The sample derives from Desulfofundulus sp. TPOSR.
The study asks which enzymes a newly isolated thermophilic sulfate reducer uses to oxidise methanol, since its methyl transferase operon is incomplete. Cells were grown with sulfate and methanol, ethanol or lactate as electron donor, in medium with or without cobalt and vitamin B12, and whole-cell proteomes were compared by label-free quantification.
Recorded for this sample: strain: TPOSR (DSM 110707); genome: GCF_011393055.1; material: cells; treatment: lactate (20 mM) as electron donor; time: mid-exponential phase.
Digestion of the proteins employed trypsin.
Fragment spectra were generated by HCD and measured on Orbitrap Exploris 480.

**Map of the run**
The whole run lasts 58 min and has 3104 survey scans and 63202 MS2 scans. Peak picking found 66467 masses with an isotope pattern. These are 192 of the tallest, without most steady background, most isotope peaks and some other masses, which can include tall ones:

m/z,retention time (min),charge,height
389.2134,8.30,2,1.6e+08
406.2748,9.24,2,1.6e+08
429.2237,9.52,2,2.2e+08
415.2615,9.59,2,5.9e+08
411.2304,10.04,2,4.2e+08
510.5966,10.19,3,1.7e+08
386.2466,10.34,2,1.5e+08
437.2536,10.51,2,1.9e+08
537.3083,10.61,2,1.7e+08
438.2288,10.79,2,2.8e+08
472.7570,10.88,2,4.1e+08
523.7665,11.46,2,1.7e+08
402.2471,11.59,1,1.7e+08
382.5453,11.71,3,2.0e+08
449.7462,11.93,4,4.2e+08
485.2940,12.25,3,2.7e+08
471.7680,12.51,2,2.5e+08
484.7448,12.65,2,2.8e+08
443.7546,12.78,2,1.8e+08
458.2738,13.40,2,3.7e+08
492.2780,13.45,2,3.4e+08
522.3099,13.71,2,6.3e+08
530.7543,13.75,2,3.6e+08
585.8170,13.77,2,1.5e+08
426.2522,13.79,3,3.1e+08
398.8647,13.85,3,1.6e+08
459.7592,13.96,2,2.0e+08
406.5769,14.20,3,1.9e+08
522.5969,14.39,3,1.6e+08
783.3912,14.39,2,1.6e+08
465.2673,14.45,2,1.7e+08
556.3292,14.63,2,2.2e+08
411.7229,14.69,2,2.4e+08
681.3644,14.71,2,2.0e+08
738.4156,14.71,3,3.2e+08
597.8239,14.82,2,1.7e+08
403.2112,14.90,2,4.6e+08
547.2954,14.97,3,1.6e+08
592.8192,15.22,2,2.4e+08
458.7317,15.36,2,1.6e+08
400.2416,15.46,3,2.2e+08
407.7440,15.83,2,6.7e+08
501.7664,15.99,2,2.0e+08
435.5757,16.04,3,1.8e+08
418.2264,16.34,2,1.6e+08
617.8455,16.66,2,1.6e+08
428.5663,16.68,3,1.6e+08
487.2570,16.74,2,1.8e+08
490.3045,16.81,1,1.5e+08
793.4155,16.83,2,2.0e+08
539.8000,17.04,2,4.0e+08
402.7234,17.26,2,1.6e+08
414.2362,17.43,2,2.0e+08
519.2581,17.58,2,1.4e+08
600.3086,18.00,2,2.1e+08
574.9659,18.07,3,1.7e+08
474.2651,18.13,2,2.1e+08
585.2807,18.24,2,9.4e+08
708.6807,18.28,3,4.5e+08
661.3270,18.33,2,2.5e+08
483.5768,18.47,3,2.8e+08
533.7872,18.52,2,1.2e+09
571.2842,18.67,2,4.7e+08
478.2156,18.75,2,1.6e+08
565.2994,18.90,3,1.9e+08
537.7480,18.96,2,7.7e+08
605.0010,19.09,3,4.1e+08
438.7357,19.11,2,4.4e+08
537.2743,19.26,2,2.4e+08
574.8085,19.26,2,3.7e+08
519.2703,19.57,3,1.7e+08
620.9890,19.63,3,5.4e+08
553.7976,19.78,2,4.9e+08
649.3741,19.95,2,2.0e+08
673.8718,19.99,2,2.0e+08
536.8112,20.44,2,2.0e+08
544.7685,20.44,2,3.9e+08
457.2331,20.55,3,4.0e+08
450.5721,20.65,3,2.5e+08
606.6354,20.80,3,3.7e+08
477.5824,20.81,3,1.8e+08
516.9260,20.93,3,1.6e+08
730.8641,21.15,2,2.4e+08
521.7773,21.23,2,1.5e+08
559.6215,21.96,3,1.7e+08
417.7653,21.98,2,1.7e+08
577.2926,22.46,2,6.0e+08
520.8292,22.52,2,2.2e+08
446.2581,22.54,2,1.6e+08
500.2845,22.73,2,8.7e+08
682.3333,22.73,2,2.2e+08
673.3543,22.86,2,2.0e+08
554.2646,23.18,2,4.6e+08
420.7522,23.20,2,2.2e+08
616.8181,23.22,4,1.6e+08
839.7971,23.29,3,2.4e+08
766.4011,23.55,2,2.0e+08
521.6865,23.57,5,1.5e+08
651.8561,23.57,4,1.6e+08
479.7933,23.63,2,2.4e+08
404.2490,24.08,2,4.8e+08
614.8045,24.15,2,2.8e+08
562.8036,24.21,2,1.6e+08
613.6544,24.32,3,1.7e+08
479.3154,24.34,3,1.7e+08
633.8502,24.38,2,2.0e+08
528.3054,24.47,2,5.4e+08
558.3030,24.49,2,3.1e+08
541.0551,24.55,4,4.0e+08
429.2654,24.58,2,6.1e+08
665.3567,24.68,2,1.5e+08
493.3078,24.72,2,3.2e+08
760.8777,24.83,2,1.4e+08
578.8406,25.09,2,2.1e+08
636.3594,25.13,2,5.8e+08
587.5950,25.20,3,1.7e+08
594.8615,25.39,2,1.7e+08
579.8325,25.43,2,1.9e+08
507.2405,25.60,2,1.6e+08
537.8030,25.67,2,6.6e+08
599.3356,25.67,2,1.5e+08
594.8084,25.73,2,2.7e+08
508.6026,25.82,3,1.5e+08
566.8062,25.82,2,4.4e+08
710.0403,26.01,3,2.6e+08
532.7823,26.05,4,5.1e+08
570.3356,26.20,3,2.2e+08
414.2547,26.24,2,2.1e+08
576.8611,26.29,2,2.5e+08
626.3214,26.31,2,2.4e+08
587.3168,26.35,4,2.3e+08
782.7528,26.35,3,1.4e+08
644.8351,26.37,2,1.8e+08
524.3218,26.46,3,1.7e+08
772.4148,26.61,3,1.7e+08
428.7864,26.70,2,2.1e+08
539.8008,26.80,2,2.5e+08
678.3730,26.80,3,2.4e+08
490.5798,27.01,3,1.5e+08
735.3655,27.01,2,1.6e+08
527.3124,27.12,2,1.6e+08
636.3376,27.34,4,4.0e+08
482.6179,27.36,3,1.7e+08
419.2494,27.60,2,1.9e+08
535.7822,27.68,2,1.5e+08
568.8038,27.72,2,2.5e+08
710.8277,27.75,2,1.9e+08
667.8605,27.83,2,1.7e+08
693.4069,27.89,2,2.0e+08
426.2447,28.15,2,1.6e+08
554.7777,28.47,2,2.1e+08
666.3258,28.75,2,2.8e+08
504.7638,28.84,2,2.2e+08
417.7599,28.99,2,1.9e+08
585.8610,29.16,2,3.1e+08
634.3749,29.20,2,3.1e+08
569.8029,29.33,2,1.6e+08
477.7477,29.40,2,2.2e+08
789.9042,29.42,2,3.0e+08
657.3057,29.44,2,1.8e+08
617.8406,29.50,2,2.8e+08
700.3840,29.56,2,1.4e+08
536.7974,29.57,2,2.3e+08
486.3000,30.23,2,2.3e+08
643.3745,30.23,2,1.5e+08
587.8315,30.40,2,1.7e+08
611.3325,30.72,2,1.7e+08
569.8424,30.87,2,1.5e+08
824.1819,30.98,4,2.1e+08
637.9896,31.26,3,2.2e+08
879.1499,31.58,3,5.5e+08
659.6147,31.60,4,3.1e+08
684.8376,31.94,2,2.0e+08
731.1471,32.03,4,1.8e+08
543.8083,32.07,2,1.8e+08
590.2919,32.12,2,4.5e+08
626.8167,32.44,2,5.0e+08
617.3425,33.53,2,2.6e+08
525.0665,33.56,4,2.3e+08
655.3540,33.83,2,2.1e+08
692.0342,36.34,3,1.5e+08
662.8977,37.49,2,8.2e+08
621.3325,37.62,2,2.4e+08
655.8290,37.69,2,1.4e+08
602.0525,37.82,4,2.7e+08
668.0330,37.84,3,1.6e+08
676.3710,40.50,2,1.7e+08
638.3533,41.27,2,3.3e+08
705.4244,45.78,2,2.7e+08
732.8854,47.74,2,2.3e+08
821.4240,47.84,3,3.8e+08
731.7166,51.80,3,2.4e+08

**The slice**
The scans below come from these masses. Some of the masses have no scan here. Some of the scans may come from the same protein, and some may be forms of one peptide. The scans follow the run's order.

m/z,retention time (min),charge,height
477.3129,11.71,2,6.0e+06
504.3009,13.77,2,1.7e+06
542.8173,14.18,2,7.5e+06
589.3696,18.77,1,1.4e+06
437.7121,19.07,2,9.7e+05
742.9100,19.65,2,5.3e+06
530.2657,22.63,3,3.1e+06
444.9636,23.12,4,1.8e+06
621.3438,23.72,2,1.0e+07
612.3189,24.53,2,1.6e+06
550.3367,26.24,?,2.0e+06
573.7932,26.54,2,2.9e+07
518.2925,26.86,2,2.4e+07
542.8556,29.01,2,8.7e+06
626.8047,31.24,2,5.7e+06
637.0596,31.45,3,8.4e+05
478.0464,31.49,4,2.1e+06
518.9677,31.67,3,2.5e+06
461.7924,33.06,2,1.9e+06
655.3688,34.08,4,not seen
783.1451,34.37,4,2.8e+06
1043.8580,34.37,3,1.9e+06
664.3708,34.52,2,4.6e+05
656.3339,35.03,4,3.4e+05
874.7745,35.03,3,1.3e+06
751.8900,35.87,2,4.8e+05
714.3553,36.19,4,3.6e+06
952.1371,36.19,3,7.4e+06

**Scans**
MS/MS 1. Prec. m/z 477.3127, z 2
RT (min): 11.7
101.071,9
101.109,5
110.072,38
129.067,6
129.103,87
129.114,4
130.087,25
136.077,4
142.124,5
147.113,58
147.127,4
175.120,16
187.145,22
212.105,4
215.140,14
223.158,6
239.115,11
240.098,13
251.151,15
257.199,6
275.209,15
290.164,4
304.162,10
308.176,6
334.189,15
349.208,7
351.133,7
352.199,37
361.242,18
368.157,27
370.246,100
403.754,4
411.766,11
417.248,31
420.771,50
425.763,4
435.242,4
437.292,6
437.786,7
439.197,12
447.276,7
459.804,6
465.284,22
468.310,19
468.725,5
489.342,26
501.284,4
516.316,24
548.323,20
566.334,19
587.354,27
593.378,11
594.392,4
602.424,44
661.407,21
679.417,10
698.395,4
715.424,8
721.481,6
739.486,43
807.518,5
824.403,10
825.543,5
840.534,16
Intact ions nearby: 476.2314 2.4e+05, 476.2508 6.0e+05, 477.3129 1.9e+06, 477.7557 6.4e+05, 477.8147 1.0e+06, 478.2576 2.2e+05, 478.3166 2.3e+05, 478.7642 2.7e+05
Candidate: LTHLTIKK (confidence 99%)
From: a variant or close relative of Leucine--tRNA ligase (leuS, A0A1M6FH36, Desulfofundulus thermosubterraneus)
Fragment annotation: 101.109: imm. K, 110.072: imm. H, 129.103: y1-18, 130.087: y1-17, 147.113: y1, 187.145: a2, 215.140: b2, 223.158: int(HL-28), 239.115: int(TH), 251.151: int(HL), 257.199: y2-18, 275.209: y2, 334.189: b3-18, 352.199: b3, 361.242: y6-18^2, 370.246: y6^2, 411.766: y7-18^2, 420.771: y7^2, 437.292: a4, 447.276: b4-18, 465.284: b4, 468.310: p-18^2, 489.342: y4, 548.323: b5-18, 566.334: b5, 602.424: y5, 661.407: b6-18, 679.417: b6, 721.481: y6-18, 739.486: y6, 807.518: b7, 840.534: y7

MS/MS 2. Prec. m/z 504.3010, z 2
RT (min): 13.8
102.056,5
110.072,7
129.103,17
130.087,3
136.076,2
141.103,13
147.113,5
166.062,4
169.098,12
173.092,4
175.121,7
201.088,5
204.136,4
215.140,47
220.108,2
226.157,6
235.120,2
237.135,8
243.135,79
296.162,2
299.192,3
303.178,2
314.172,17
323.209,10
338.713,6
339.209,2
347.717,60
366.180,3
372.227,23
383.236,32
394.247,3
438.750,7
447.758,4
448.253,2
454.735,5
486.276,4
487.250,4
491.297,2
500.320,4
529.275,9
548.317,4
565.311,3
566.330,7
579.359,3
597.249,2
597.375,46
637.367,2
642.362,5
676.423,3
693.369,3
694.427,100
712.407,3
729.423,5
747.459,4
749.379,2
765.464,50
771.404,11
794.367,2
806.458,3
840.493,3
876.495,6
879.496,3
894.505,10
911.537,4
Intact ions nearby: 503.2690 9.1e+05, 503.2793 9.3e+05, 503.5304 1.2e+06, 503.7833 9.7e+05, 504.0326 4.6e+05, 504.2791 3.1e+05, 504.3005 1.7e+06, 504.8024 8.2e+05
Candidate: LEAPPKPAGK (confidence 99%)
From: Leucine--tRNA ligase (leuS, A0A1M6FH36, Desulfofundulus thermosubterraneus)
Fragment annotation: 102.056: imm. E, 129.103: y1-18, 130.087: y1-17, 141.103: int(AP-28), 147.113: y1, 169.098: int(AP), 173.092: int(EA-28), 201.088: int(EA), 204.136: y2, 215.140: a2, 226.157: int(PK), 243.135: b2, 296.162: b3-18, 299.192: y6^2, 314.172: b3, 323.209: int(PPK), 347.717: y7^2, 372.227: y4, 383.236: y8^2, 394.247: int(APPK), 438.750: y9-18^2, 447.758: y9^2, 491.297: int(PPKPA), 500.320: y5, 597.375: y6, 694.427: y7, 765.464: y8, 876.495: y9-18, 894.505: y9

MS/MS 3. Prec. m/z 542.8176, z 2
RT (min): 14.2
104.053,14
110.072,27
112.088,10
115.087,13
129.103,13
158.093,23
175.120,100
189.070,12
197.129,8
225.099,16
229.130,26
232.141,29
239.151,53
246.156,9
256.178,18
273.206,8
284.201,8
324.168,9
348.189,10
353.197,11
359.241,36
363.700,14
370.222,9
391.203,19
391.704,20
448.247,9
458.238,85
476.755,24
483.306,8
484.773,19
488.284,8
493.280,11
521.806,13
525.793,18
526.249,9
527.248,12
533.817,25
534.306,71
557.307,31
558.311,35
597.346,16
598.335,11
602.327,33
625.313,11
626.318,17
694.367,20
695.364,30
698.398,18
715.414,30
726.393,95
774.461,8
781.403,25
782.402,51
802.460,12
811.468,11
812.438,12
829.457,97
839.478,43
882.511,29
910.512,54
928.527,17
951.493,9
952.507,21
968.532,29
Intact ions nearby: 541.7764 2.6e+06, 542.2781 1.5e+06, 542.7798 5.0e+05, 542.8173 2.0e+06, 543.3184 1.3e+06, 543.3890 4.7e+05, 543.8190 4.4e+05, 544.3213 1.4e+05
Candidate: VRNLNEIAR (confidence 99%)
From: Leucine--tRNA ligase (leuS, A0A1M6FH36, Desulfofundulus thermosubterraneus)
Fragment annotation: 112.088: imm. R-17, 158.093: y1-17, 175.120: y1, 229.130: y2-17, 239.151: b2-17, 246.156: y2, 256.178: b2, 353.197: b3-17, 359.241: y3, 363.700: b6^2, 370.222: b3, 483.306: b4, 484.773: y8-17^2, 488.284: y4, 493.280: y8^2, 533.817: p-18^2, 534.306: p-17^2, 597.346: b5, 602.327: y5, 698.398: a6, 715.414: y6, 726.393: b6, 829.457: y7, 839.478: b7, 910.512: b8, 968.532: y8-17
Probably co-isolated: MGISHVPEGR, 2+, precursor 541.78. Ions: 189.070: b2, 232.141: y2, 458.238: y4, 526.249: b5, 557.307: y5, 625.313: b6, 694.367: y6, 781.403: y7

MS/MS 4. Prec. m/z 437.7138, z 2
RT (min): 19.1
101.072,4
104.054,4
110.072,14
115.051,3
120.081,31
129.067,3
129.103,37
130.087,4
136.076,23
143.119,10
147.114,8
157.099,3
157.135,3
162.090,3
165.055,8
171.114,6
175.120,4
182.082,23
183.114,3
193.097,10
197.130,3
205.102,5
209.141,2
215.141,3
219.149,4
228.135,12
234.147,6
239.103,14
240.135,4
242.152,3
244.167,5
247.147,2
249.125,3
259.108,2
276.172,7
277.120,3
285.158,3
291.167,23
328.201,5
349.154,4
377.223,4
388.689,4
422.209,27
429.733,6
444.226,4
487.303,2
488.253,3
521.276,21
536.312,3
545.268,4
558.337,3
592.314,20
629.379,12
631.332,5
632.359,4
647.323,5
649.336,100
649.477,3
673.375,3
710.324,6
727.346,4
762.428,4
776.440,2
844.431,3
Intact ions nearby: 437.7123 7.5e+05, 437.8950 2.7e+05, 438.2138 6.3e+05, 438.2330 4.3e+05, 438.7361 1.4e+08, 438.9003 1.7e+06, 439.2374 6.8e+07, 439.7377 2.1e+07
Candidate: FKTMQGY (confidence 80%)
From: Leucine--tRNA ligase (leuS, A0A1M6FH36, Desulfofundulus thermosubterraneus), if the peptide is right
Fragment annotation: 101.072: imm. Q, 104.054: imm. M, 120.081: imm. F, 136.076: imm. Y, 182.082: y1, 239.103: y2, 276.172: b2, 349.154: y3-18, 377.223: b3, 710.324: y6-17, 727.346: y6

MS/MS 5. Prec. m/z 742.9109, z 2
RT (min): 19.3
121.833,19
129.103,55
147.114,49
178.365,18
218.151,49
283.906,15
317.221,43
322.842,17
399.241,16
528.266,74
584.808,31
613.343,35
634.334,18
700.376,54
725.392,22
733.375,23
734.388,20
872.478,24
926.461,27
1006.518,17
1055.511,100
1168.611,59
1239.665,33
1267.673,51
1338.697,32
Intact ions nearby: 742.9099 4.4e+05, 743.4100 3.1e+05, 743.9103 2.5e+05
Candidate: SRGNVVSPEEIVAK (confidence 99%)
From: Leucine--tRNA ligase (leuS, A0A1M6FH36, Desulfofundulus thermosubterraneus)
Fragment annotation: 129.103: y1-18, 147.114: y1, 218.151: y2, 317.221: y3, 528.266: b10^2, 584.808: b11^2, 613.343: b6, 634.334: b12^2, 700.376: b7, 734.388: p-17^2, 872.478: y8, 926.461: b9, 1055.511: b10, 1168.611: b11, 1267.673: b12, 1338.697: b13

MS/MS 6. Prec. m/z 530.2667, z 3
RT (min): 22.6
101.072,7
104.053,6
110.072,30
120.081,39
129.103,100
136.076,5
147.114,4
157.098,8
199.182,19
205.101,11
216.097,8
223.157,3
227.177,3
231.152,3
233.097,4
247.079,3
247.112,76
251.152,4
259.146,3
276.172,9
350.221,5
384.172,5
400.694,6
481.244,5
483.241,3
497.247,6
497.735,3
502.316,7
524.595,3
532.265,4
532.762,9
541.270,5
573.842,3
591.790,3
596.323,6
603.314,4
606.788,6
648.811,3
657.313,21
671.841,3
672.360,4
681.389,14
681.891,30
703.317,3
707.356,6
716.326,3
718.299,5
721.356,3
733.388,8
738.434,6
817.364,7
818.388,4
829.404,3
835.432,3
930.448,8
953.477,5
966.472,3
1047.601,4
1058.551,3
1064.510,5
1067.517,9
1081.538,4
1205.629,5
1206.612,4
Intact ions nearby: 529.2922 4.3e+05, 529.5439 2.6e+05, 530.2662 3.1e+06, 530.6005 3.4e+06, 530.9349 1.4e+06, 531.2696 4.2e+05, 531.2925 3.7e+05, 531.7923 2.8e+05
Candidate: FKTMQGYHVLHPM (confidence 99%)
From: Leucine--tRNA ligase (leuS, A0A1M6FH36, Desulfofundulus thermosubterraneus)
Fragment annotation: 101.072: imm. Q, 104.053: imm. M, 110.072: imm. H, 120.081: imm. F, 136.076: imm. Y, 205.101: int(TM-28), 223.157: int(LH-28), 233.097: int(TM), 247.112: y2, 251.152: int(LH), 259.146: b2-17, 276.172: b2, 350.221: int(HVL), 384.172: y3, 481.244: y12^3, 497.247: y4, 524.595: p-17^3, 532.762: y9-17^2, 541.270: y9^2, 596.323: y5, 603.314: b10^2, 606.788: y10^2, 648.811: y11-17^2, 657.313: y11^2, 671.841: b11^2, 721.356: y12^2, 733.388: y6, 953.477: y8, 1064.510: y9-17, 1081.538: y9, 1205.629: b10

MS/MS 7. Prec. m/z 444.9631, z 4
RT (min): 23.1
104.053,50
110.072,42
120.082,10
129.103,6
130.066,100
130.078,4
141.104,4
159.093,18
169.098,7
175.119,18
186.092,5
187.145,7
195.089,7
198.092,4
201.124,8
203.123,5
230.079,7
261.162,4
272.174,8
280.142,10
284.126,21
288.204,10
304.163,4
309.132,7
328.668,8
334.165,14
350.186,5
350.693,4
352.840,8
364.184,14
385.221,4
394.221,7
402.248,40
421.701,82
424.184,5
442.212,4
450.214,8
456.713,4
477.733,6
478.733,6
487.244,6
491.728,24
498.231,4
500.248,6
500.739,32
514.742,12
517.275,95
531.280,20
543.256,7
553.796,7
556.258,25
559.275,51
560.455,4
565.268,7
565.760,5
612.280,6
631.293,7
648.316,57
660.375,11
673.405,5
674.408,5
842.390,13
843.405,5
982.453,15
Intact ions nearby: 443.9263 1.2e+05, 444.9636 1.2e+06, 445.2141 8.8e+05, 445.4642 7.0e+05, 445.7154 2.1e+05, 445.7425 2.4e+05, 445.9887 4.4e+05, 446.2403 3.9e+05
Candidate: unknown

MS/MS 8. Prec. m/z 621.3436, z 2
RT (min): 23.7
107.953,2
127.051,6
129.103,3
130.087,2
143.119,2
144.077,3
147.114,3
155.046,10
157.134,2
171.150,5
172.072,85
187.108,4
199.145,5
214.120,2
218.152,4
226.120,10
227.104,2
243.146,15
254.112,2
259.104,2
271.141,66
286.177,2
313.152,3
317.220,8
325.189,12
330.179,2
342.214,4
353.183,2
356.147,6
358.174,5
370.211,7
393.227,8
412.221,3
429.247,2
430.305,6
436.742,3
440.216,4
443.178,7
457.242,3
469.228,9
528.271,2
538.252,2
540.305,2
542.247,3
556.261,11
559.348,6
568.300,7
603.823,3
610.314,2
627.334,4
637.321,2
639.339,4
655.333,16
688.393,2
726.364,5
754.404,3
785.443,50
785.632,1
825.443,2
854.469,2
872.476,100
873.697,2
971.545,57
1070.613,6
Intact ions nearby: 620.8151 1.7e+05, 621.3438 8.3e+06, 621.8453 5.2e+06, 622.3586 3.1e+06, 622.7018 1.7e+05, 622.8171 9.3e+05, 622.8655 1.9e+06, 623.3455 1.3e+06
Against scan 5, this peptide measures about 243.13 Da lighter. Recurring here: scan 5's y1, y2, y3 and y8. Moved by the same mass: scan 5's b6 to 370.211 (b4 here), b7 to 457.242 (b5 here).
Candidate: GNVVSPEEIVAK (confidence 99%)
From: Leucine--tRNA ligase (leuS, A0A1M6FH36, Desulfofundulus thermosubterraneus)
Fragment annotation: 129.103: y1-18, 130.087: y1-17, 144.077: a2, 147.114: y1, 155.046: b2-17, 171.150: int(VV-28), 172.072: b2, 187.108: int(VS), 199.145: int(VV), 214.120: int(NV), 218.152: y2, 227.104: int(PE), 243.146: a3, 254.112: b3-17, 271.141: b3, 286.177: int(VVS), 317.220: y3, 342.214: a4, 353.183: b4-17, 356.147: int(PEE), 370.211: b4, 393.227: y7^2, 429.247: a5, 430.305: y4, 436.742: y8^2, 440.216: b5-17, 443.178: int(SPEE), 457.242: b5, 469.228: int(PEEI), 559.348: y5, 568.300: int(PEEIV), 639.339: int(PEEIVA), 688.393: y6, 785.443: y7, 854.469: y8-18, 872.476: y8, 971.545: y9, 1070.613: y10

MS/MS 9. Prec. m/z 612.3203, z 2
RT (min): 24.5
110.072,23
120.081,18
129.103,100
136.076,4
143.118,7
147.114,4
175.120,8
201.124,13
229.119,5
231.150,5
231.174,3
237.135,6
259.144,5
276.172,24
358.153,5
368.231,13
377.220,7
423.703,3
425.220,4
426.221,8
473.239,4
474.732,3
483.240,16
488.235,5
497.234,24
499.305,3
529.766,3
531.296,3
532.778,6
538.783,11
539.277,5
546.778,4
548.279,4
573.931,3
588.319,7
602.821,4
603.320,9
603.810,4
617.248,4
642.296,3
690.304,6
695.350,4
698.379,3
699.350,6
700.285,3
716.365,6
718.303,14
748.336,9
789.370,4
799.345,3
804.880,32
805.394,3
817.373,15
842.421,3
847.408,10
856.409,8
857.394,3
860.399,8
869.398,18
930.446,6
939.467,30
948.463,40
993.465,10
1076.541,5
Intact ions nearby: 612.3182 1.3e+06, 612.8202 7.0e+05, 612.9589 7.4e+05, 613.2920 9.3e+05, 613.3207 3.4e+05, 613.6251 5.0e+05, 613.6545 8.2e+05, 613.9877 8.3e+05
Compared with scan 6, the neutral mass is about 365.15 Da lighter. Shared peaks include that scan's b2. Shifted by that mass, divided by the ion's charge: scan 6's y5 to 231.174 (y2 here), y6 to 368.231 (y3 here), y8 to 588.319 (y5 here), y11^2 to 474.732 (y8^2 here), y12^2 to 538.783 (y9^2 here).
Candidate: FKTMQGYHVL (confidence 99%)
From: Leucine--tRNA ligase (leuS, A0A1M6FH36, Desulfofundulus thermosubterraneus)
Fragment annotation: 110.072: imm. H, 120.081: imm. F, 136.076: imm. Y, 231.174: y2, 237.135: int(HV), 259.144: b2-17, 276.172: b2, 358.153: int(GYH), 368.231: y3, 377.220: b3, 474.732: y8^2, 488.235: b8-18^2, 497.234: b8^2, 529.766: y9-18^2, 531.296: y4, 538.783: y9^2, 546.778: b9^2, 588.319: y5, 603.320: p-18^2, 603.810: p-17^2, 699.350: y6-17, 716.365: y6, 847.408: y7, 856.409: b7, 930.446: y8-18, 948.463: y8, 993.465: b8, 1076.541: y9

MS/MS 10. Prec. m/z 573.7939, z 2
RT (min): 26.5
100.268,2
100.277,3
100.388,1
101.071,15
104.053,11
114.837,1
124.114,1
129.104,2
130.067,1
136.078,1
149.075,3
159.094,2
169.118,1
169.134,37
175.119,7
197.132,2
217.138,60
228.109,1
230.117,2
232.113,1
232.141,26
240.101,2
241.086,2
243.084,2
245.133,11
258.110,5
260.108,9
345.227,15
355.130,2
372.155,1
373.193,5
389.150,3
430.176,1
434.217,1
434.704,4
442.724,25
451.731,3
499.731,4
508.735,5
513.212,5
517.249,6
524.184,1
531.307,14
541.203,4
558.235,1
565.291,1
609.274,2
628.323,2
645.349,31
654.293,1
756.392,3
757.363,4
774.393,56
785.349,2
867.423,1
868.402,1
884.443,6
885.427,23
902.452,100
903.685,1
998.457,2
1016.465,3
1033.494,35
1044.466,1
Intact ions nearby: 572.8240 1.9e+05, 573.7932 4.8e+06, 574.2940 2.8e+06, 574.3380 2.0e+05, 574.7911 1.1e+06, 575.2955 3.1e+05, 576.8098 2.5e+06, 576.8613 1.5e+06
Candidate: IMQENWIGR (confidence 99%)
From: Leucine--tRNA ligase (leuS, A0A1M6FH36, Desulfofundulus thermosubterraneus)
Fragment annotation: 101.071: imm. Q, 104.053: imm. M, 159.094: imm. W, 175.119: y1, 217.138: a2, 230.117: int(QE-28), 232.113: int(MQ-28), 232.141: y2, 240.101: int(QE-18), 245.133: b2, 258.110: int(QE), 260.108: int(MQ), 345.227: y3, 372.155: int(QEN), 373.193: b3, 389.150: int(MQE), 430.176: int(ENW), 442.724: y7-18^2, 451.731: y7^2, 508.735: y8-17^2, 517.249: y8^2, 531.307: y4, 558.235: int(QENW), 628.323: y5-17, 645.349: y5, 757.363: y6-17, 774.393: y6, 884.443: y7-18, 885.427: y7-17, 902.452: y7, 1016.465: y8-17, 1033.494: y8

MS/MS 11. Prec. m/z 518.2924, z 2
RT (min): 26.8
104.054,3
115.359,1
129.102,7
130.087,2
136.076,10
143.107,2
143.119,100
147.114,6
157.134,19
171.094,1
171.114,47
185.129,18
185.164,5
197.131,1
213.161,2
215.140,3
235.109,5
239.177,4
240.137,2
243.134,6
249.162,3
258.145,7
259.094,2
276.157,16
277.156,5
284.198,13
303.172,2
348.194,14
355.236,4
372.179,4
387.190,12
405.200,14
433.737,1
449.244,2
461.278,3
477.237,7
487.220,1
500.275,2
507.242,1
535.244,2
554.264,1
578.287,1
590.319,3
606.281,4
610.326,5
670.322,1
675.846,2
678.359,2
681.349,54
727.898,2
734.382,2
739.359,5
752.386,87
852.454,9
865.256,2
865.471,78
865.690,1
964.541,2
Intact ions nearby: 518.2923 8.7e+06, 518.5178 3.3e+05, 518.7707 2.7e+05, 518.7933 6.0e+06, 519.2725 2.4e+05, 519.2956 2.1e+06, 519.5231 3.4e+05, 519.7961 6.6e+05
Candidate: AVIAYLEEK (confidence 99%)
From: Leucine--tRNA ligase (leuS, A0A1M6FH36, Desulfofundulus thermosubterraneus)
Fragment annotation: 129.102: y1-18, 130.087: y1-17, 136.076: imm. Y, 143.119: a2, 147.114: y1, 157.134: int(IA-28), 171.114: b2, 185.129: int(IA), 185.164: int(VI-28), 213.161: int(VI), 215.140: int(LE-28), 235.109: int(AY), 243.134: int(LE), 249.162: int(YL-28), 258.145: y2-18, 259.094: int(EE), 276.157: y2, 277.156: int(YL), 284.198: b3, 348.194: int(IAY), 355.236: b4, 372.179: int(LEE), 387.190: y3-18, 405.200: y3, 461.278: int(IAYL), 477.237: int(AYLE), 500.275: y4-18, 535.244: int(YLEE), 681.349: y5, 734.382: y6-18, 752.386: y6, 865.471: y7, 964.541: y8

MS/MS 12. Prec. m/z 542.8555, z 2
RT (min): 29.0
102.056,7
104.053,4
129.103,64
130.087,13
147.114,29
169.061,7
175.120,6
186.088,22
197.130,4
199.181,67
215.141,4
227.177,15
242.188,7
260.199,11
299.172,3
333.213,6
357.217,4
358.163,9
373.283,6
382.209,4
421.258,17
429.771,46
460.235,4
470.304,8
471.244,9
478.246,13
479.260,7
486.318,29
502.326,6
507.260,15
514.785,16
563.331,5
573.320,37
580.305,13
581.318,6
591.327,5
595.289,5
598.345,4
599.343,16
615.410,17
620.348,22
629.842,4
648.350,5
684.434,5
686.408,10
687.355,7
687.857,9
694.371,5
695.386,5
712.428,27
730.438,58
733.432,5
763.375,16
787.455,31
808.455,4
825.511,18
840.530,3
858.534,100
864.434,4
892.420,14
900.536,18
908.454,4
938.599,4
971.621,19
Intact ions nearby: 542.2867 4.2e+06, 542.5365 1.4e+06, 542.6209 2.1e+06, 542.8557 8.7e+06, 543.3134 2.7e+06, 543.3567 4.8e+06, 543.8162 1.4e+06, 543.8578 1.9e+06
Candidate: LLKDLELLK (confidence 99%)
From: Leucine--tRNA ligase (leuS, A0A1M6FH36, Desulfofundulus thermosubterraneus)
Fragment annotation: 102.056: imm. E, 129.103: y1-18, 130.087: y1-17, 147.114: y1, 199.181: a2, 227.177: b2, 242.188: y2-18, 260.199: y2, 357.217: int(LKD), 358.163: int(DLE), 373.283: y3, 421.258: y7-17^2, 429.771: y7^2, 470.304: b4, 486.318: y8^2, 502.326: y4, 615.410: y5, 684.434: a6, 712.428: b6, 730.438: y6, 825.511: b7, 840.530: y7-18, 858.534: y7, 938.599: b8, 971.621: y8

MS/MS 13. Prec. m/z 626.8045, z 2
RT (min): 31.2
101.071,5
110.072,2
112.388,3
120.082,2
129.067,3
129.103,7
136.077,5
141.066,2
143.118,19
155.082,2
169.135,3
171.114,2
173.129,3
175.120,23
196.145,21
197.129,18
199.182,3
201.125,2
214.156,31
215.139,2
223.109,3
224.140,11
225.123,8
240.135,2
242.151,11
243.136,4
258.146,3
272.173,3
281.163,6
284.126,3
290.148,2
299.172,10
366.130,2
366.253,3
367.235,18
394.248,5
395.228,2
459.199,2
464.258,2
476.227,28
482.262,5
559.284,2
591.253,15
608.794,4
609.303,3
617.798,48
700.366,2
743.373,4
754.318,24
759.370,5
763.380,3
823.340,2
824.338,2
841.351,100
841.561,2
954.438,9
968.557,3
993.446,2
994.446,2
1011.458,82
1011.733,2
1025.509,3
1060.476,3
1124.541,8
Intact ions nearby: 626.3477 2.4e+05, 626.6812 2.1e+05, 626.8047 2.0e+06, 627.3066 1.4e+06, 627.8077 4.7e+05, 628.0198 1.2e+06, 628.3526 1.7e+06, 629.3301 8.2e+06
Candidate: QLGISYDWDR (confidence 99%)
From: Leucine--tRNA ligase (leuS, A0A1M6FH36, Desulfofundulus thermosubterraneus)
Fragment annotation: 101.071: a1, 136.077: imm. Y, 143.118: int(LG-28), 171.114: int(LG), 173.129: int(IS-28), 175.120: y1, 201.125: int(IS), 214.156: a2, 224.140: b2-18, 225.123: b2-17, 240.135: int(GIS-18), 242.151: b2, 258.146: int(GIS), 281.163: b3-18, 290.148: y2, 299.172: b3, 366.130: int(SYD), 394.248: b4-18, 395.228: b4-17, 459.199: y3-17, 476.227: y3, 482.262: b5-17, 591.253: y4, 617.798: p-18^2, 754.318: y5, 759.370: b7-18, 823.340: y6-18, 824.338: y6-18 M+1, 841.351: y6, 954.438: y7, 993.446: y8-18, 994.446: y8-18 M+1, 1011.458: y8, 1060.476: b9-18, 1124.541: y9

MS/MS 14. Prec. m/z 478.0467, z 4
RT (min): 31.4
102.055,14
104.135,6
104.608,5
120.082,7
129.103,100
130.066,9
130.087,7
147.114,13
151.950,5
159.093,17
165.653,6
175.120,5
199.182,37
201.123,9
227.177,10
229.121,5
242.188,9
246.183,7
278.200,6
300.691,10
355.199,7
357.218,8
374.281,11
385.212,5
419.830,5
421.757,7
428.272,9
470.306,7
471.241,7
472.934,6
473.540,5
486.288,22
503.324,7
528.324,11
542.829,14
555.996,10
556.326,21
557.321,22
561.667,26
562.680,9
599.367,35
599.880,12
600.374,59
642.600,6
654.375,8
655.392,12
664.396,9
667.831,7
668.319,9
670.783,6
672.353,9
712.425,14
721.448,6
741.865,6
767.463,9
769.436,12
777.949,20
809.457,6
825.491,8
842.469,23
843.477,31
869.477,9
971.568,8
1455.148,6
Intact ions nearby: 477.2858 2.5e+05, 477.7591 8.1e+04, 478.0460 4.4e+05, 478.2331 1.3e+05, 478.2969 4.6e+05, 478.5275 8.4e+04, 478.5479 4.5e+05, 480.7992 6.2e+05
Relative to scan 12, this peptide measures about 824.46 Da heavier. Recurring here: that scan's b2, b4, b6 and y1.
Candidate: LLKDLELLKGWPEKVK (confidence 99%)
From: Leucine--tRNA ligase (leuS, A0A1M6FH36, Desulfofundulus thermosubterraneus)
Fragment annotation: 102.055: imm. E, 129.103: y1-18, 130.087: y1-17, 147.114: y1, 159.093: imm. W, 199.182: a2, 201.123: int(DL-28), 227.177: b2, 229.121: int(DL), 242.188: int(LK), 246.183: y2, 300.691: y5^2, 355.199: int(PEK), 374.281: y3, 385.212: y6-17^2, 470.306: b4, 473.540: p-18^4, 486.288: y8^2, 503.324: y4, 542.829: y9^2, 561.667: y14^3, 599.367: y10^2, 600.374: y5, 655.392: b11^2, 712.425: b6, 769.436: y6-17, 777.949: y13^2, 843.477: y7, 971.568: y8

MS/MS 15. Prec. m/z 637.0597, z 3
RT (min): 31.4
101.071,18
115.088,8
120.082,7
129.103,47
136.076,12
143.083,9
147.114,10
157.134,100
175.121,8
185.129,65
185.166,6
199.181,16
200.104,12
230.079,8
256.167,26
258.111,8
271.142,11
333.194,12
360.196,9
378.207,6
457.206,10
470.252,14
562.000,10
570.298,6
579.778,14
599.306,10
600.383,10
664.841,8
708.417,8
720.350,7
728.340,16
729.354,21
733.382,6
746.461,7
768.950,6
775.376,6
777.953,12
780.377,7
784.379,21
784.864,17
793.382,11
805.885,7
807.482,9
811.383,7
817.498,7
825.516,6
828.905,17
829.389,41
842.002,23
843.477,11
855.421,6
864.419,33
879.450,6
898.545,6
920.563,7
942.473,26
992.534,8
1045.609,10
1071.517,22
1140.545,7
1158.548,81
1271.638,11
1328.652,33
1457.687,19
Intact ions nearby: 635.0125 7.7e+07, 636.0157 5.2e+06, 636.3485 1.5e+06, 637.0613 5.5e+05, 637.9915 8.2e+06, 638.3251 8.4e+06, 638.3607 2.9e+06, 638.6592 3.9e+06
Same neutral mass as scan 14, in a different charge state and at about the same time. The peaks in common include scan 14's y1, y5, y7 and y13^2.
Candidate: LLKDLELLKGWPEKVK (confidence 90%)
From: Leucine--tRNA ligase (leuS, A0A1M6FH36, Desulfofundulus thermosubterraneus)
Fragment annotation: 129.103: y1-18, 147.114: y1, 199.181: a2, 600.383: y5, 768.950: y13-18^2, 777.953: y13^2, 825.516: b7, 842.002: y14^2, 843.477: y7, 898.545: y15^2
Probably co-isolated: ALAAQEGISELTEEHWK, 3+, precursor 637.99. Ions: 185.129: b2, 256.167: b3, 333.194: y2, 470.252: y3, 728.340: y5, 829.389: y6, 942.473: y7, 1071.517: y8, 1158.548: y9, 1271.638: y10, 1328.652: y11

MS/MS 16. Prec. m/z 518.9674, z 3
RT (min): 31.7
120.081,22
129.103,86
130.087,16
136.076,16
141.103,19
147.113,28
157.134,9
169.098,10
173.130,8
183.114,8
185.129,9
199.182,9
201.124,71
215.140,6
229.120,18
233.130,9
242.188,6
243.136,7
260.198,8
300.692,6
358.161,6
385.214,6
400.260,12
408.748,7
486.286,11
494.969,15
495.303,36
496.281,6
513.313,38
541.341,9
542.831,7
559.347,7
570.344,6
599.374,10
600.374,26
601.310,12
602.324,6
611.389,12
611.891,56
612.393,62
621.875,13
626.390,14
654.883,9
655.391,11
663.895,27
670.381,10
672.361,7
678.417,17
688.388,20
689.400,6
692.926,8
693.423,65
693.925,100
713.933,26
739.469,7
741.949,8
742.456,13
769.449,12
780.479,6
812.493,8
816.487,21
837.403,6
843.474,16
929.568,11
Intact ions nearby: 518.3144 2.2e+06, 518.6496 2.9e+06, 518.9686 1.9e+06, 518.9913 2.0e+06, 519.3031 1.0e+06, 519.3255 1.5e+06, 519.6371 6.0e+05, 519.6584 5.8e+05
Against scan 15, the neutral mass is about 354.28 Da lighter. Recurring here: scan 15's y1, y5 and y7.
Candidate: DLELLKGWPEKVK (confidence 90%)
From: Leucine--tRNA ligase (leuS, A0A1M6FH36, Desulfofundulus thermosubterraneus)
Fragment annotation: 129.103: y1-18, 130.087: y1-17, 147.113: y1, 201.124: a2, 229.120: b2, 300.692: y5^2, 358.161: b3, 385.214: y6-17^2, 486.286: y8^2, 542.831: y9^2, 599.374: y10^2, 600.374: y5, 663.895: y11^2, 769.449: b7, 843.474: y7

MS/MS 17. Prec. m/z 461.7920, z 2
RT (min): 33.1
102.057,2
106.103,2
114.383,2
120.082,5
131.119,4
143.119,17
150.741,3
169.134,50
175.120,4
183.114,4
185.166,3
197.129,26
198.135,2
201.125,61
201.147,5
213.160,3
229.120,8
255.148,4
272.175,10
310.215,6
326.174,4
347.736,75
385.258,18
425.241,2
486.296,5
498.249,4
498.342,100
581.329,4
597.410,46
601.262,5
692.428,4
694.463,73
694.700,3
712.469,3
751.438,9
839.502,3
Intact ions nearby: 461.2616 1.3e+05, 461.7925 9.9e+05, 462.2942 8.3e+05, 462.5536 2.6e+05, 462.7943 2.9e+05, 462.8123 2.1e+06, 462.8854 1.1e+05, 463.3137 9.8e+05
Candidate: DLPVLLPR (confidence 99%)
From: Leucine--tRNA ligase (leuS, A0A1M6FH36, Desulfofundulus thermosubterraneus)
Fragment annotation: 169.134: int(PV-28), 175.120: y1, 185.166: int(VL-28), 197.129: int(PV), 198.135: int(PV) M+1, 201.125: a2, 213.160: int(VL), 229.120: b2, 255.148: y2-17, 272.175: y2, 310.215: int(LPV), 326.174: b3, 347.736: y6^2, 385.258: y3, 425.241: b4, 498.342: y4, 597.410: y5, 694.463: y6

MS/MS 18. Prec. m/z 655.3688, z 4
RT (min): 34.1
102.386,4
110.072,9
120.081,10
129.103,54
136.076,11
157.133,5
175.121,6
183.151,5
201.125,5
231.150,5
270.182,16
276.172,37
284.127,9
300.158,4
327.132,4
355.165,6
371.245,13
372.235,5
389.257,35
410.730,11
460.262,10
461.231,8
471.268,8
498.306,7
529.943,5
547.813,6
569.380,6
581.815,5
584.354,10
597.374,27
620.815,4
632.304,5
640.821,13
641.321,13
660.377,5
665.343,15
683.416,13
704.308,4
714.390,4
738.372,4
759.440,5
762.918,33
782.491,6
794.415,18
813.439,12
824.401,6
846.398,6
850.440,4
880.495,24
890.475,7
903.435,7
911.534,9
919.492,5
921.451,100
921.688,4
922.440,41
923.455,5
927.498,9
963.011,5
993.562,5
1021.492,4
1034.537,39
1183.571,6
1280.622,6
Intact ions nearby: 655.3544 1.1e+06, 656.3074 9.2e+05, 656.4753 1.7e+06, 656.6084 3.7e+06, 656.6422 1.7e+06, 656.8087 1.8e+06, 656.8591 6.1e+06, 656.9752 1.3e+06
Candidate: E[Methyl]RVVVPADITPAR[Methyl]M[Oxidation]QEVVLAQPR (confidence 40%) or ER[Methyl]VVVPADITPAR[Methyl]M[Oxidation]QEVVLAQPR (confidence 30%) or E[Methyl]RVVVPADITPARM[Oxidation]QE[Methyl]VVLAQPR (confidence 5%) or ER[Methyl]VVVPADITPARM[Oxidation]QE[Methyl]VVLAQPR (confidence 5%)
From: a variant or close relative of Leucine--tRNA ligase (leuS, A0A1M6FH36, Desulfofundulus thermosubterraneus)
Fragment annotation (best match): 175.121: y1, 300.158: int(ADI), 371.245: a3, 471.268: y4, 498.306: b4, 547.813: b10^2, 569.380: a5, 584.354: y5, 597.374: b5, 683.416: y6, 714.390: y12^2, 762.918: y13^2, 782.491: y7, 813.439: y14^2, 880.495: b8, 911.534: y8, 927.498: y16^2, 963.011: y17^2, 993.562: b9

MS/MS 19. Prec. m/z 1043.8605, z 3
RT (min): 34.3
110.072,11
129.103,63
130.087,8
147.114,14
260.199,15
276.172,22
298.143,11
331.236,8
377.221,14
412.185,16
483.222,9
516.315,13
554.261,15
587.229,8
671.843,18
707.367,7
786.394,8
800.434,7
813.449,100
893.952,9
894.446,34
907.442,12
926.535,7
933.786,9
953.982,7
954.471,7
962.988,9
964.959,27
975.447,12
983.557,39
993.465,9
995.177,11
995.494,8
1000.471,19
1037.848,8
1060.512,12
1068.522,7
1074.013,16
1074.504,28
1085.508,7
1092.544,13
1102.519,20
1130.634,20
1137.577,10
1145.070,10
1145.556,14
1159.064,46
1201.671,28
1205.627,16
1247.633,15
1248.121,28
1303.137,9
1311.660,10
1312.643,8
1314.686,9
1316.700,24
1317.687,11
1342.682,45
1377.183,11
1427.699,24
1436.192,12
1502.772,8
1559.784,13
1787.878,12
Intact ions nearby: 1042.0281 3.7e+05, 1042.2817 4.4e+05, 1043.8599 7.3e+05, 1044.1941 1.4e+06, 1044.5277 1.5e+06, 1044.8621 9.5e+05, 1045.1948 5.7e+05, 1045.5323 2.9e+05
Relative to scan 6, this peptide measures about 1540.78 Da heavier. Recurring here: that scan's b2, b10 and b11^2. Shifted by that mass, divided by the ion's charge: scan 6's y2 to 1787.878 (y17 here), y9^2 to 1311.660 (y24^2 here), y10^2 to 1377.183 (y25^2 here), y11^2 to 1427.699 (y26^2 here).
Candidate: FKTMQGYHVLHPMGWDAFGLPAENAAIK (confidence 99%)
From: Leucine--tRNA ligase (leuS, A0A1M6FH36, Desulfofundulus thermosubterraneus)
Fragment annotation: 110.072: imm. H, 129.103: y1-18, 130.087: y1-17, 147.114: y1, 260.199: y2, 276.172: b2, 298.143: int(PAE), 331.236: y3, 377.221: b3, 412.185: int(PAEN), 483.222: int(PAENA), 516.315: y5, 554.261: int(PAENAA), 587.229: int(PMGWD), 671.843: b11^2, 813.449: y8, 894.446: y17^2, 907.442: b15^2, 926.535: y9, 953.982: y18-18^2, 954.471: y18-17^2, 962.988: y18^2, 964.959: b16^2, 975.447: b8-18, 983.557: y10, 993.465: b8, 1000.471: b17^2, 1037.848: p-18^3, 1074.013: b18^2, 1092.544: b9, 1102.519: b19^2, 1130.634: y11, 1137.577: y21^2, 1159.064: b20^2, 1201.671: y12, 1205.627: b10, 1247.633: y23^2, 1303.137: y24-17^2, 1311.660: y24^2, 1314.686: a11, 1316.700: y13, 1342.682: b11, 1377.183: y25^2, 1427.699: y26^2, 1502.772: y14, 1559.784: y15, 1787.878: y17

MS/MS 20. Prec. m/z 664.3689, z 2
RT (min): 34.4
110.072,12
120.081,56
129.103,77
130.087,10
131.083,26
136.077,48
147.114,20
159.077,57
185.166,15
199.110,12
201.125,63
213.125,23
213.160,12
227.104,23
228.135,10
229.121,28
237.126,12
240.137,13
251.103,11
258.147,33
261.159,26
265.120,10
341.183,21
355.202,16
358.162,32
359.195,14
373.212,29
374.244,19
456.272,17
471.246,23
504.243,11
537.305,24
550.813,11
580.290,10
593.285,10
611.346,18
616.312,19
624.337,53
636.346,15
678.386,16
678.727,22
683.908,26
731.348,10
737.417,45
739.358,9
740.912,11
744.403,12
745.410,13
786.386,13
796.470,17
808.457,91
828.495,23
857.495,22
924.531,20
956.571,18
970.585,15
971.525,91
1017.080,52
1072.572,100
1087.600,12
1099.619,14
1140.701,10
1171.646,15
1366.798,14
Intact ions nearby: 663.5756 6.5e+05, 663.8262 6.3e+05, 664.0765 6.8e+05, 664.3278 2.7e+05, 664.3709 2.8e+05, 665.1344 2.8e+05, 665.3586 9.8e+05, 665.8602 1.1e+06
Relative to scan 16, this peptide measures about 227.16 Da lighter. Recurring here: that scan's b2, b3 and y1. Moved by the same mass: scan 16's y5 to 373.212 (y3 here), y7 to 616.312 (y5 here).
Candidate: DLELLKGWPEK (confidence 99%)
From: Leucine--tRNA ligase (leuS, A0A1M6FH36, Desulfofundulus thermosubterraneus)
Fragment annotation: 129.103: y1-18, 130.087: y1-17, 147.114: y1, 201.125: a2, 229.121: b2, 258.147: y2-18, 355.202: y3-18, 358.162: b3, 373.212: y3, 471.246: b4, 616.312: y5, 744.403: y6, 857.495: y7, 970.585: y8, 1099.619: y9

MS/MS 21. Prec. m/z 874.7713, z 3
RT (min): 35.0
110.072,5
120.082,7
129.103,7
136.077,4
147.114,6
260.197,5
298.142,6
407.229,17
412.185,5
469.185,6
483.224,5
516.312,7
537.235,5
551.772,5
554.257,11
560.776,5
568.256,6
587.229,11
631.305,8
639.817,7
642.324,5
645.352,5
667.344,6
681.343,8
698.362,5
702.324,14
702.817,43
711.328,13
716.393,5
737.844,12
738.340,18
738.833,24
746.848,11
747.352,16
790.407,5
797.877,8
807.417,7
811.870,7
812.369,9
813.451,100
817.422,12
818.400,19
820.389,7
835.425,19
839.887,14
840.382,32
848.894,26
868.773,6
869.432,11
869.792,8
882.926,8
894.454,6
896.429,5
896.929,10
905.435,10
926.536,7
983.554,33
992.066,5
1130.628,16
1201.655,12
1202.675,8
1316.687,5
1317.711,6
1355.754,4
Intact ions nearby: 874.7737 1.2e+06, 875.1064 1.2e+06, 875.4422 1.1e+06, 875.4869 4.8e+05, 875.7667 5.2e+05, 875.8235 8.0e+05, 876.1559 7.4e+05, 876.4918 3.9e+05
Compared with scan 19, this peptide measures about 507.27 Da lighter. The peaks in common include that scan's y5, y8, y9, y10, y11, y12, y13 and y17^2. Shifted by that mass, divided by the ion's charge: that scan's b10 to 698.362 (b6 here), b11 to 835.425 (b7 here), b16^2 to 711.328 (b12^2 here), b17^2 to 746.848 (b13^2 here), b18^2 to 820.389 (b14^2 here).
Candidate: QGYHVLHPMGWDAFGLPAENAAIK (confidence 99%)
From: Leucine--tRNA ligase (leuS, A0A1M6FH36, Desulfofundulus thermosubterraneus)
Fragment annotation: 110.072: imm. H, 120.082: imm. F, 129.103: y1-18, 136.077: imm. Y, 147.114: y1, 260.197: y2, 298.142: int(PAE), 407.229: y8^2, 412.185: int(PAEN), 469.185: b4-17, 483.224: int(PAENA), 516.312: y5, 551.772: b10-18^2, 554.257: int(PAENAA), 560.776: b10^2, 568.256: b5-17, 587.229: int(PMGWD), 645.352: y6, 681.343: b6-17, 698.362: b6, 702.324: b12-18^2, 702.817: b12-17^2, 711.328: b12^2, 716.393: y7, 737.844: b13-18^2, 738.340: b13-17^2, 746.848: b13^2, 747.352: b13^2 M+1, 811.870: b14-17^2, 812.369: b14-17^2 M+1, 813.451: y8, 817.422: b7-18, 818.400: b7-17, 820.389: b14^2, 835.425: b7, 839.887: b15-18^2, 840.382: b15-17^2, 848.894: b15^2, 868.773: p-18^3, 894.454: y17^2, 896.429: b16-18^2, 896.929: b16-17^2, 905.435: b16^2, 926.536: y9, 983.554: y10, 1130.628: y11, 1201.655: y12, 1316.687: y13

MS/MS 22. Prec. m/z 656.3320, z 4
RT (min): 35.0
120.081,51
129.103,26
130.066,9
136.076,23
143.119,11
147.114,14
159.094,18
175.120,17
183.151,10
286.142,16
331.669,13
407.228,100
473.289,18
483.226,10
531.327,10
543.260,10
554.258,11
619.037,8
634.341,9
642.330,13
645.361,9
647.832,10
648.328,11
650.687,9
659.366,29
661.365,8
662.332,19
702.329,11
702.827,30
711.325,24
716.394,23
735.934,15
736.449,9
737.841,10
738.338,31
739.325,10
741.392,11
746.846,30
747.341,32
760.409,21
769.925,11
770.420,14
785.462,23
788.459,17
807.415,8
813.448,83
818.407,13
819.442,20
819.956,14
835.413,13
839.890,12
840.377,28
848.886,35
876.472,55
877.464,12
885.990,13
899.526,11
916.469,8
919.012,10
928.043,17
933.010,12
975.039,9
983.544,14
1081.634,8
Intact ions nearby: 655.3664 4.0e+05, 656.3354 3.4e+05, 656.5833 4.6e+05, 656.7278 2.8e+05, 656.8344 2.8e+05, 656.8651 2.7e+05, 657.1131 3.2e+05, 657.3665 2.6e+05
Same neutral mass as scan 21, in a different charge state and at about the same time. Shared peaks include scan 21's b13^2, b15^2, y1, y6, y7, y8, y8^2 and y10.
Candidate: QGYHVLHPMGWDAFGLPAENAAIK (confidence 90%)
From: Leucine--tRNA ligase (leuS, A0A1M6FH36, Desulfofundulus thermosubterraneus)
Fragment annotation: 120.081: imm. F, 129.103: y1-18, 136.076: imm. Y, 147.114: y1, 159.094: imm. W, 407.228: y8^2, 554.258: int(PAENAA), 642.330: y18^3, 645.361: y6, 702.329: b12-18^2, 711.325: b12^2, 716.394: y7, 737.841: b13-18^2, 738.338: b13-17^2, 746.846: b13^2, 747.341: b13^2 M+1, 813.448: y8, 818.407: b7-17, 835.413: b7, 839.890: b15-18^2, 840.377: b15-17^2, 848.886: b15^2, 983.544: y10

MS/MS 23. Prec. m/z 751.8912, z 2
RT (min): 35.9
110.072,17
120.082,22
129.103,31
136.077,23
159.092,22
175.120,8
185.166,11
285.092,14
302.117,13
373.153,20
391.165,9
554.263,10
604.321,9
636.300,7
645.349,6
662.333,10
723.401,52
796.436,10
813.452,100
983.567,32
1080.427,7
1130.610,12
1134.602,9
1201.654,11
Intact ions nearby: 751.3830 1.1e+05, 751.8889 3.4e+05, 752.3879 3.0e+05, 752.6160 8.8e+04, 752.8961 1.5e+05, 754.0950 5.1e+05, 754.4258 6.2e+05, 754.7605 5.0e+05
Relative to scan 21, this peptide measures about 1119.52 Da lighter. Shared peaks include that scan's y6, y8, y10, y11 and y12.
Candidate: WDAFGLPAENAAIK (confidence 90%)
From: Leucine--tRNA ligase (leuS, A0A1M6FH36, Desulfofundulus thermosubterraneus)
Fragment annotation: 120.082: imm. F, 129.103: y1-18, 159.092: imm. W, 302.117: b2, 373.153: b3, 391.165: int(DAFG), 554.263: int(PAENAA), 645.349: y6, 796.436: y8-17, 813.452: y8, 983.567: y10, 1130.610: y11, 1201.654: y12

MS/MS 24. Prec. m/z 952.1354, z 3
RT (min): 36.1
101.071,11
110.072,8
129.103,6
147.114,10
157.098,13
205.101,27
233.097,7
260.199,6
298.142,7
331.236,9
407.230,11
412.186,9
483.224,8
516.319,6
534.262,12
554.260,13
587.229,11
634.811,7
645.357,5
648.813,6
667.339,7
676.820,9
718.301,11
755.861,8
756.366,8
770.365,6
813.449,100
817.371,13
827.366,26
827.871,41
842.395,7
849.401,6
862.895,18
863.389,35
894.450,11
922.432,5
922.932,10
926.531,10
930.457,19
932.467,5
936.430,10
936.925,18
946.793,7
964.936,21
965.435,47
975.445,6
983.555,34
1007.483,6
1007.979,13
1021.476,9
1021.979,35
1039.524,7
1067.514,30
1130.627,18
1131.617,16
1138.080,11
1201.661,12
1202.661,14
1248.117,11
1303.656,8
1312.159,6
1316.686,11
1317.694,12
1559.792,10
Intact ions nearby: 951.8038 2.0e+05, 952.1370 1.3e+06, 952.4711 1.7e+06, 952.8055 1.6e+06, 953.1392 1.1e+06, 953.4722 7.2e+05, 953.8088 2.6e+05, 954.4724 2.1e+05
Against scan 22, the neutral mass is about 232.09 Da heavier. Shared peaks include that scan's y1, y6, y8, y8^2 and y10. Shifted by that mass, divided by the ion's charge: that scan's b7 to 1067.514 (b9 here), b12^2 to 827.366 (b14^2 here), b13^2 to 862.895 (b15^2 here), b15^2 to 964.936 (b17^2 here).
Candidate: TMQGYHVLHPMGWDAFGLPAENAAIK (confidence 99%)
From: Leucine--tRNA ligase (leuS, A0A1M6FH36, Desulfofundulus thermosubterraneus)
Fragment annotation: 101.071: imm. Q, 110.072: imm. H, 129.103: y1-18, 147.114: y1, 205.101: a2, 233.097: b2, 260.199: y2, 298.142: int(PAE), 331.236: y3, 407.230: y8^2, 412.186: int(PAEN), 483.224: int(PAENA), 516.319: y5, 534.262: b9^2, 554.260: int(PAENAA), 587.229: int(PMGWD), 645.357: y6, 676.820: b12^2, 718.301: b6, 813.449: y8, 817.371: b7, 827.366: b14^2, 827.871: b14^2 M+1, 862.895: b15^2, 863.389: b15^2 M+1, 894.450: y17^2, 926.531: y9, 930.457: b8, 936.430: b16^2, 936.925: b16^2 M+1, 964.936: b17^2, 965.435: b17^2 M+1, 983.555: y10, 1021.476: b18^2, 1039.524: a9, 1067.514: b9, 1130.627: y11, 1201.661: y12, 1202.661: y12 M+1, 1316.686: y13, 1317.694: y13 M+1, 1559.792: y15

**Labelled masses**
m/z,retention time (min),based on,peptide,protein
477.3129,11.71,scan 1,LTHLTIKK,a variant or close relative of leuS
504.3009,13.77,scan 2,LEAPPKPAGK,leuS
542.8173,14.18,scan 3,VRNLNEIAR,leuS
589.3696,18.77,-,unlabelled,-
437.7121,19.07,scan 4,FKTMQGY (uncertain),"leuS, if the peptide is right"
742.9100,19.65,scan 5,SRGNVVSPEEIVAK,leuS
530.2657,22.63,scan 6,FKTMQGYHVLHPM,leuS
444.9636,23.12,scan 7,unlabelled,-
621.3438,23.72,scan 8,GNVVSPEEIVAK,leuS
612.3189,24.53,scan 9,FKTMQGYHVL,leuS
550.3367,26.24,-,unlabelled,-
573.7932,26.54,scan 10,IMQENWIGR,leuS
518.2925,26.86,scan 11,AVIAYLEEK,leuS
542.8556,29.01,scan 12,LLKDLELLK,leuS
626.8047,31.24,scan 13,QLGISYDWDR,leuS
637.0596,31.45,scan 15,LLKDLELLKGWPEKVK,leuS
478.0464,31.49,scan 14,LLKDLELLKGWPEKVK,leuS
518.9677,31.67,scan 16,DLELLKGWPEKVK,leuS
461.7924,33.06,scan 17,DLPVLLPR,leuS
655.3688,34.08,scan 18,E[Methyl]RVVVPADITPAR[Methyl]M[Oxidation]QEVVLAQPR (site uncertain),a variant or close relative of leuS
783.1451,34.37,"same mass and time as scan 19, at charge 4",FKTMQGYHVLHPMGWDAFGLPAENAAIK,leuS
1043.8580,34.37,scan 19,FKTMQGYHVLHPMGWDAFGLPAENAAIK,leuS
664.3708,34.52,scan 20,DLELLKGWPEK,leuS
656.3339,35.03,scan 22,QGYHVLHPMGWDAFGLPAENAAIK,leuS
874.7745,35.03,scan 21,QGYHVLHPMGWDAFGLPAENAAIK,leuS
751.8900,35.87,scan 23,WDAFGLPAENAAIK,leuS
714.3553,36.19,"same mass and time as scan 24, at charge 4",TMQGYHVLHPMGWDAFGLPAENAAIK,leuS
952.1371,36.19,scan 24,TMQGYHVLHPMGWDAFGLPAENAAIK,leuS

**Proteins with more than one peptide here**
- Scans 1, 2, 3, 5, 6, 8, 9, 10, 11, 12, 13, 14, 15, 16, 17, 18, 19, 20, 21, 22, 23 and 24: 20 peptides of Leucine--tRNA ligase (leuS, A0A1M6FH36, Desulfofundulus thermosubterraneus) or of its close relatives. Scan 4 may belong here too.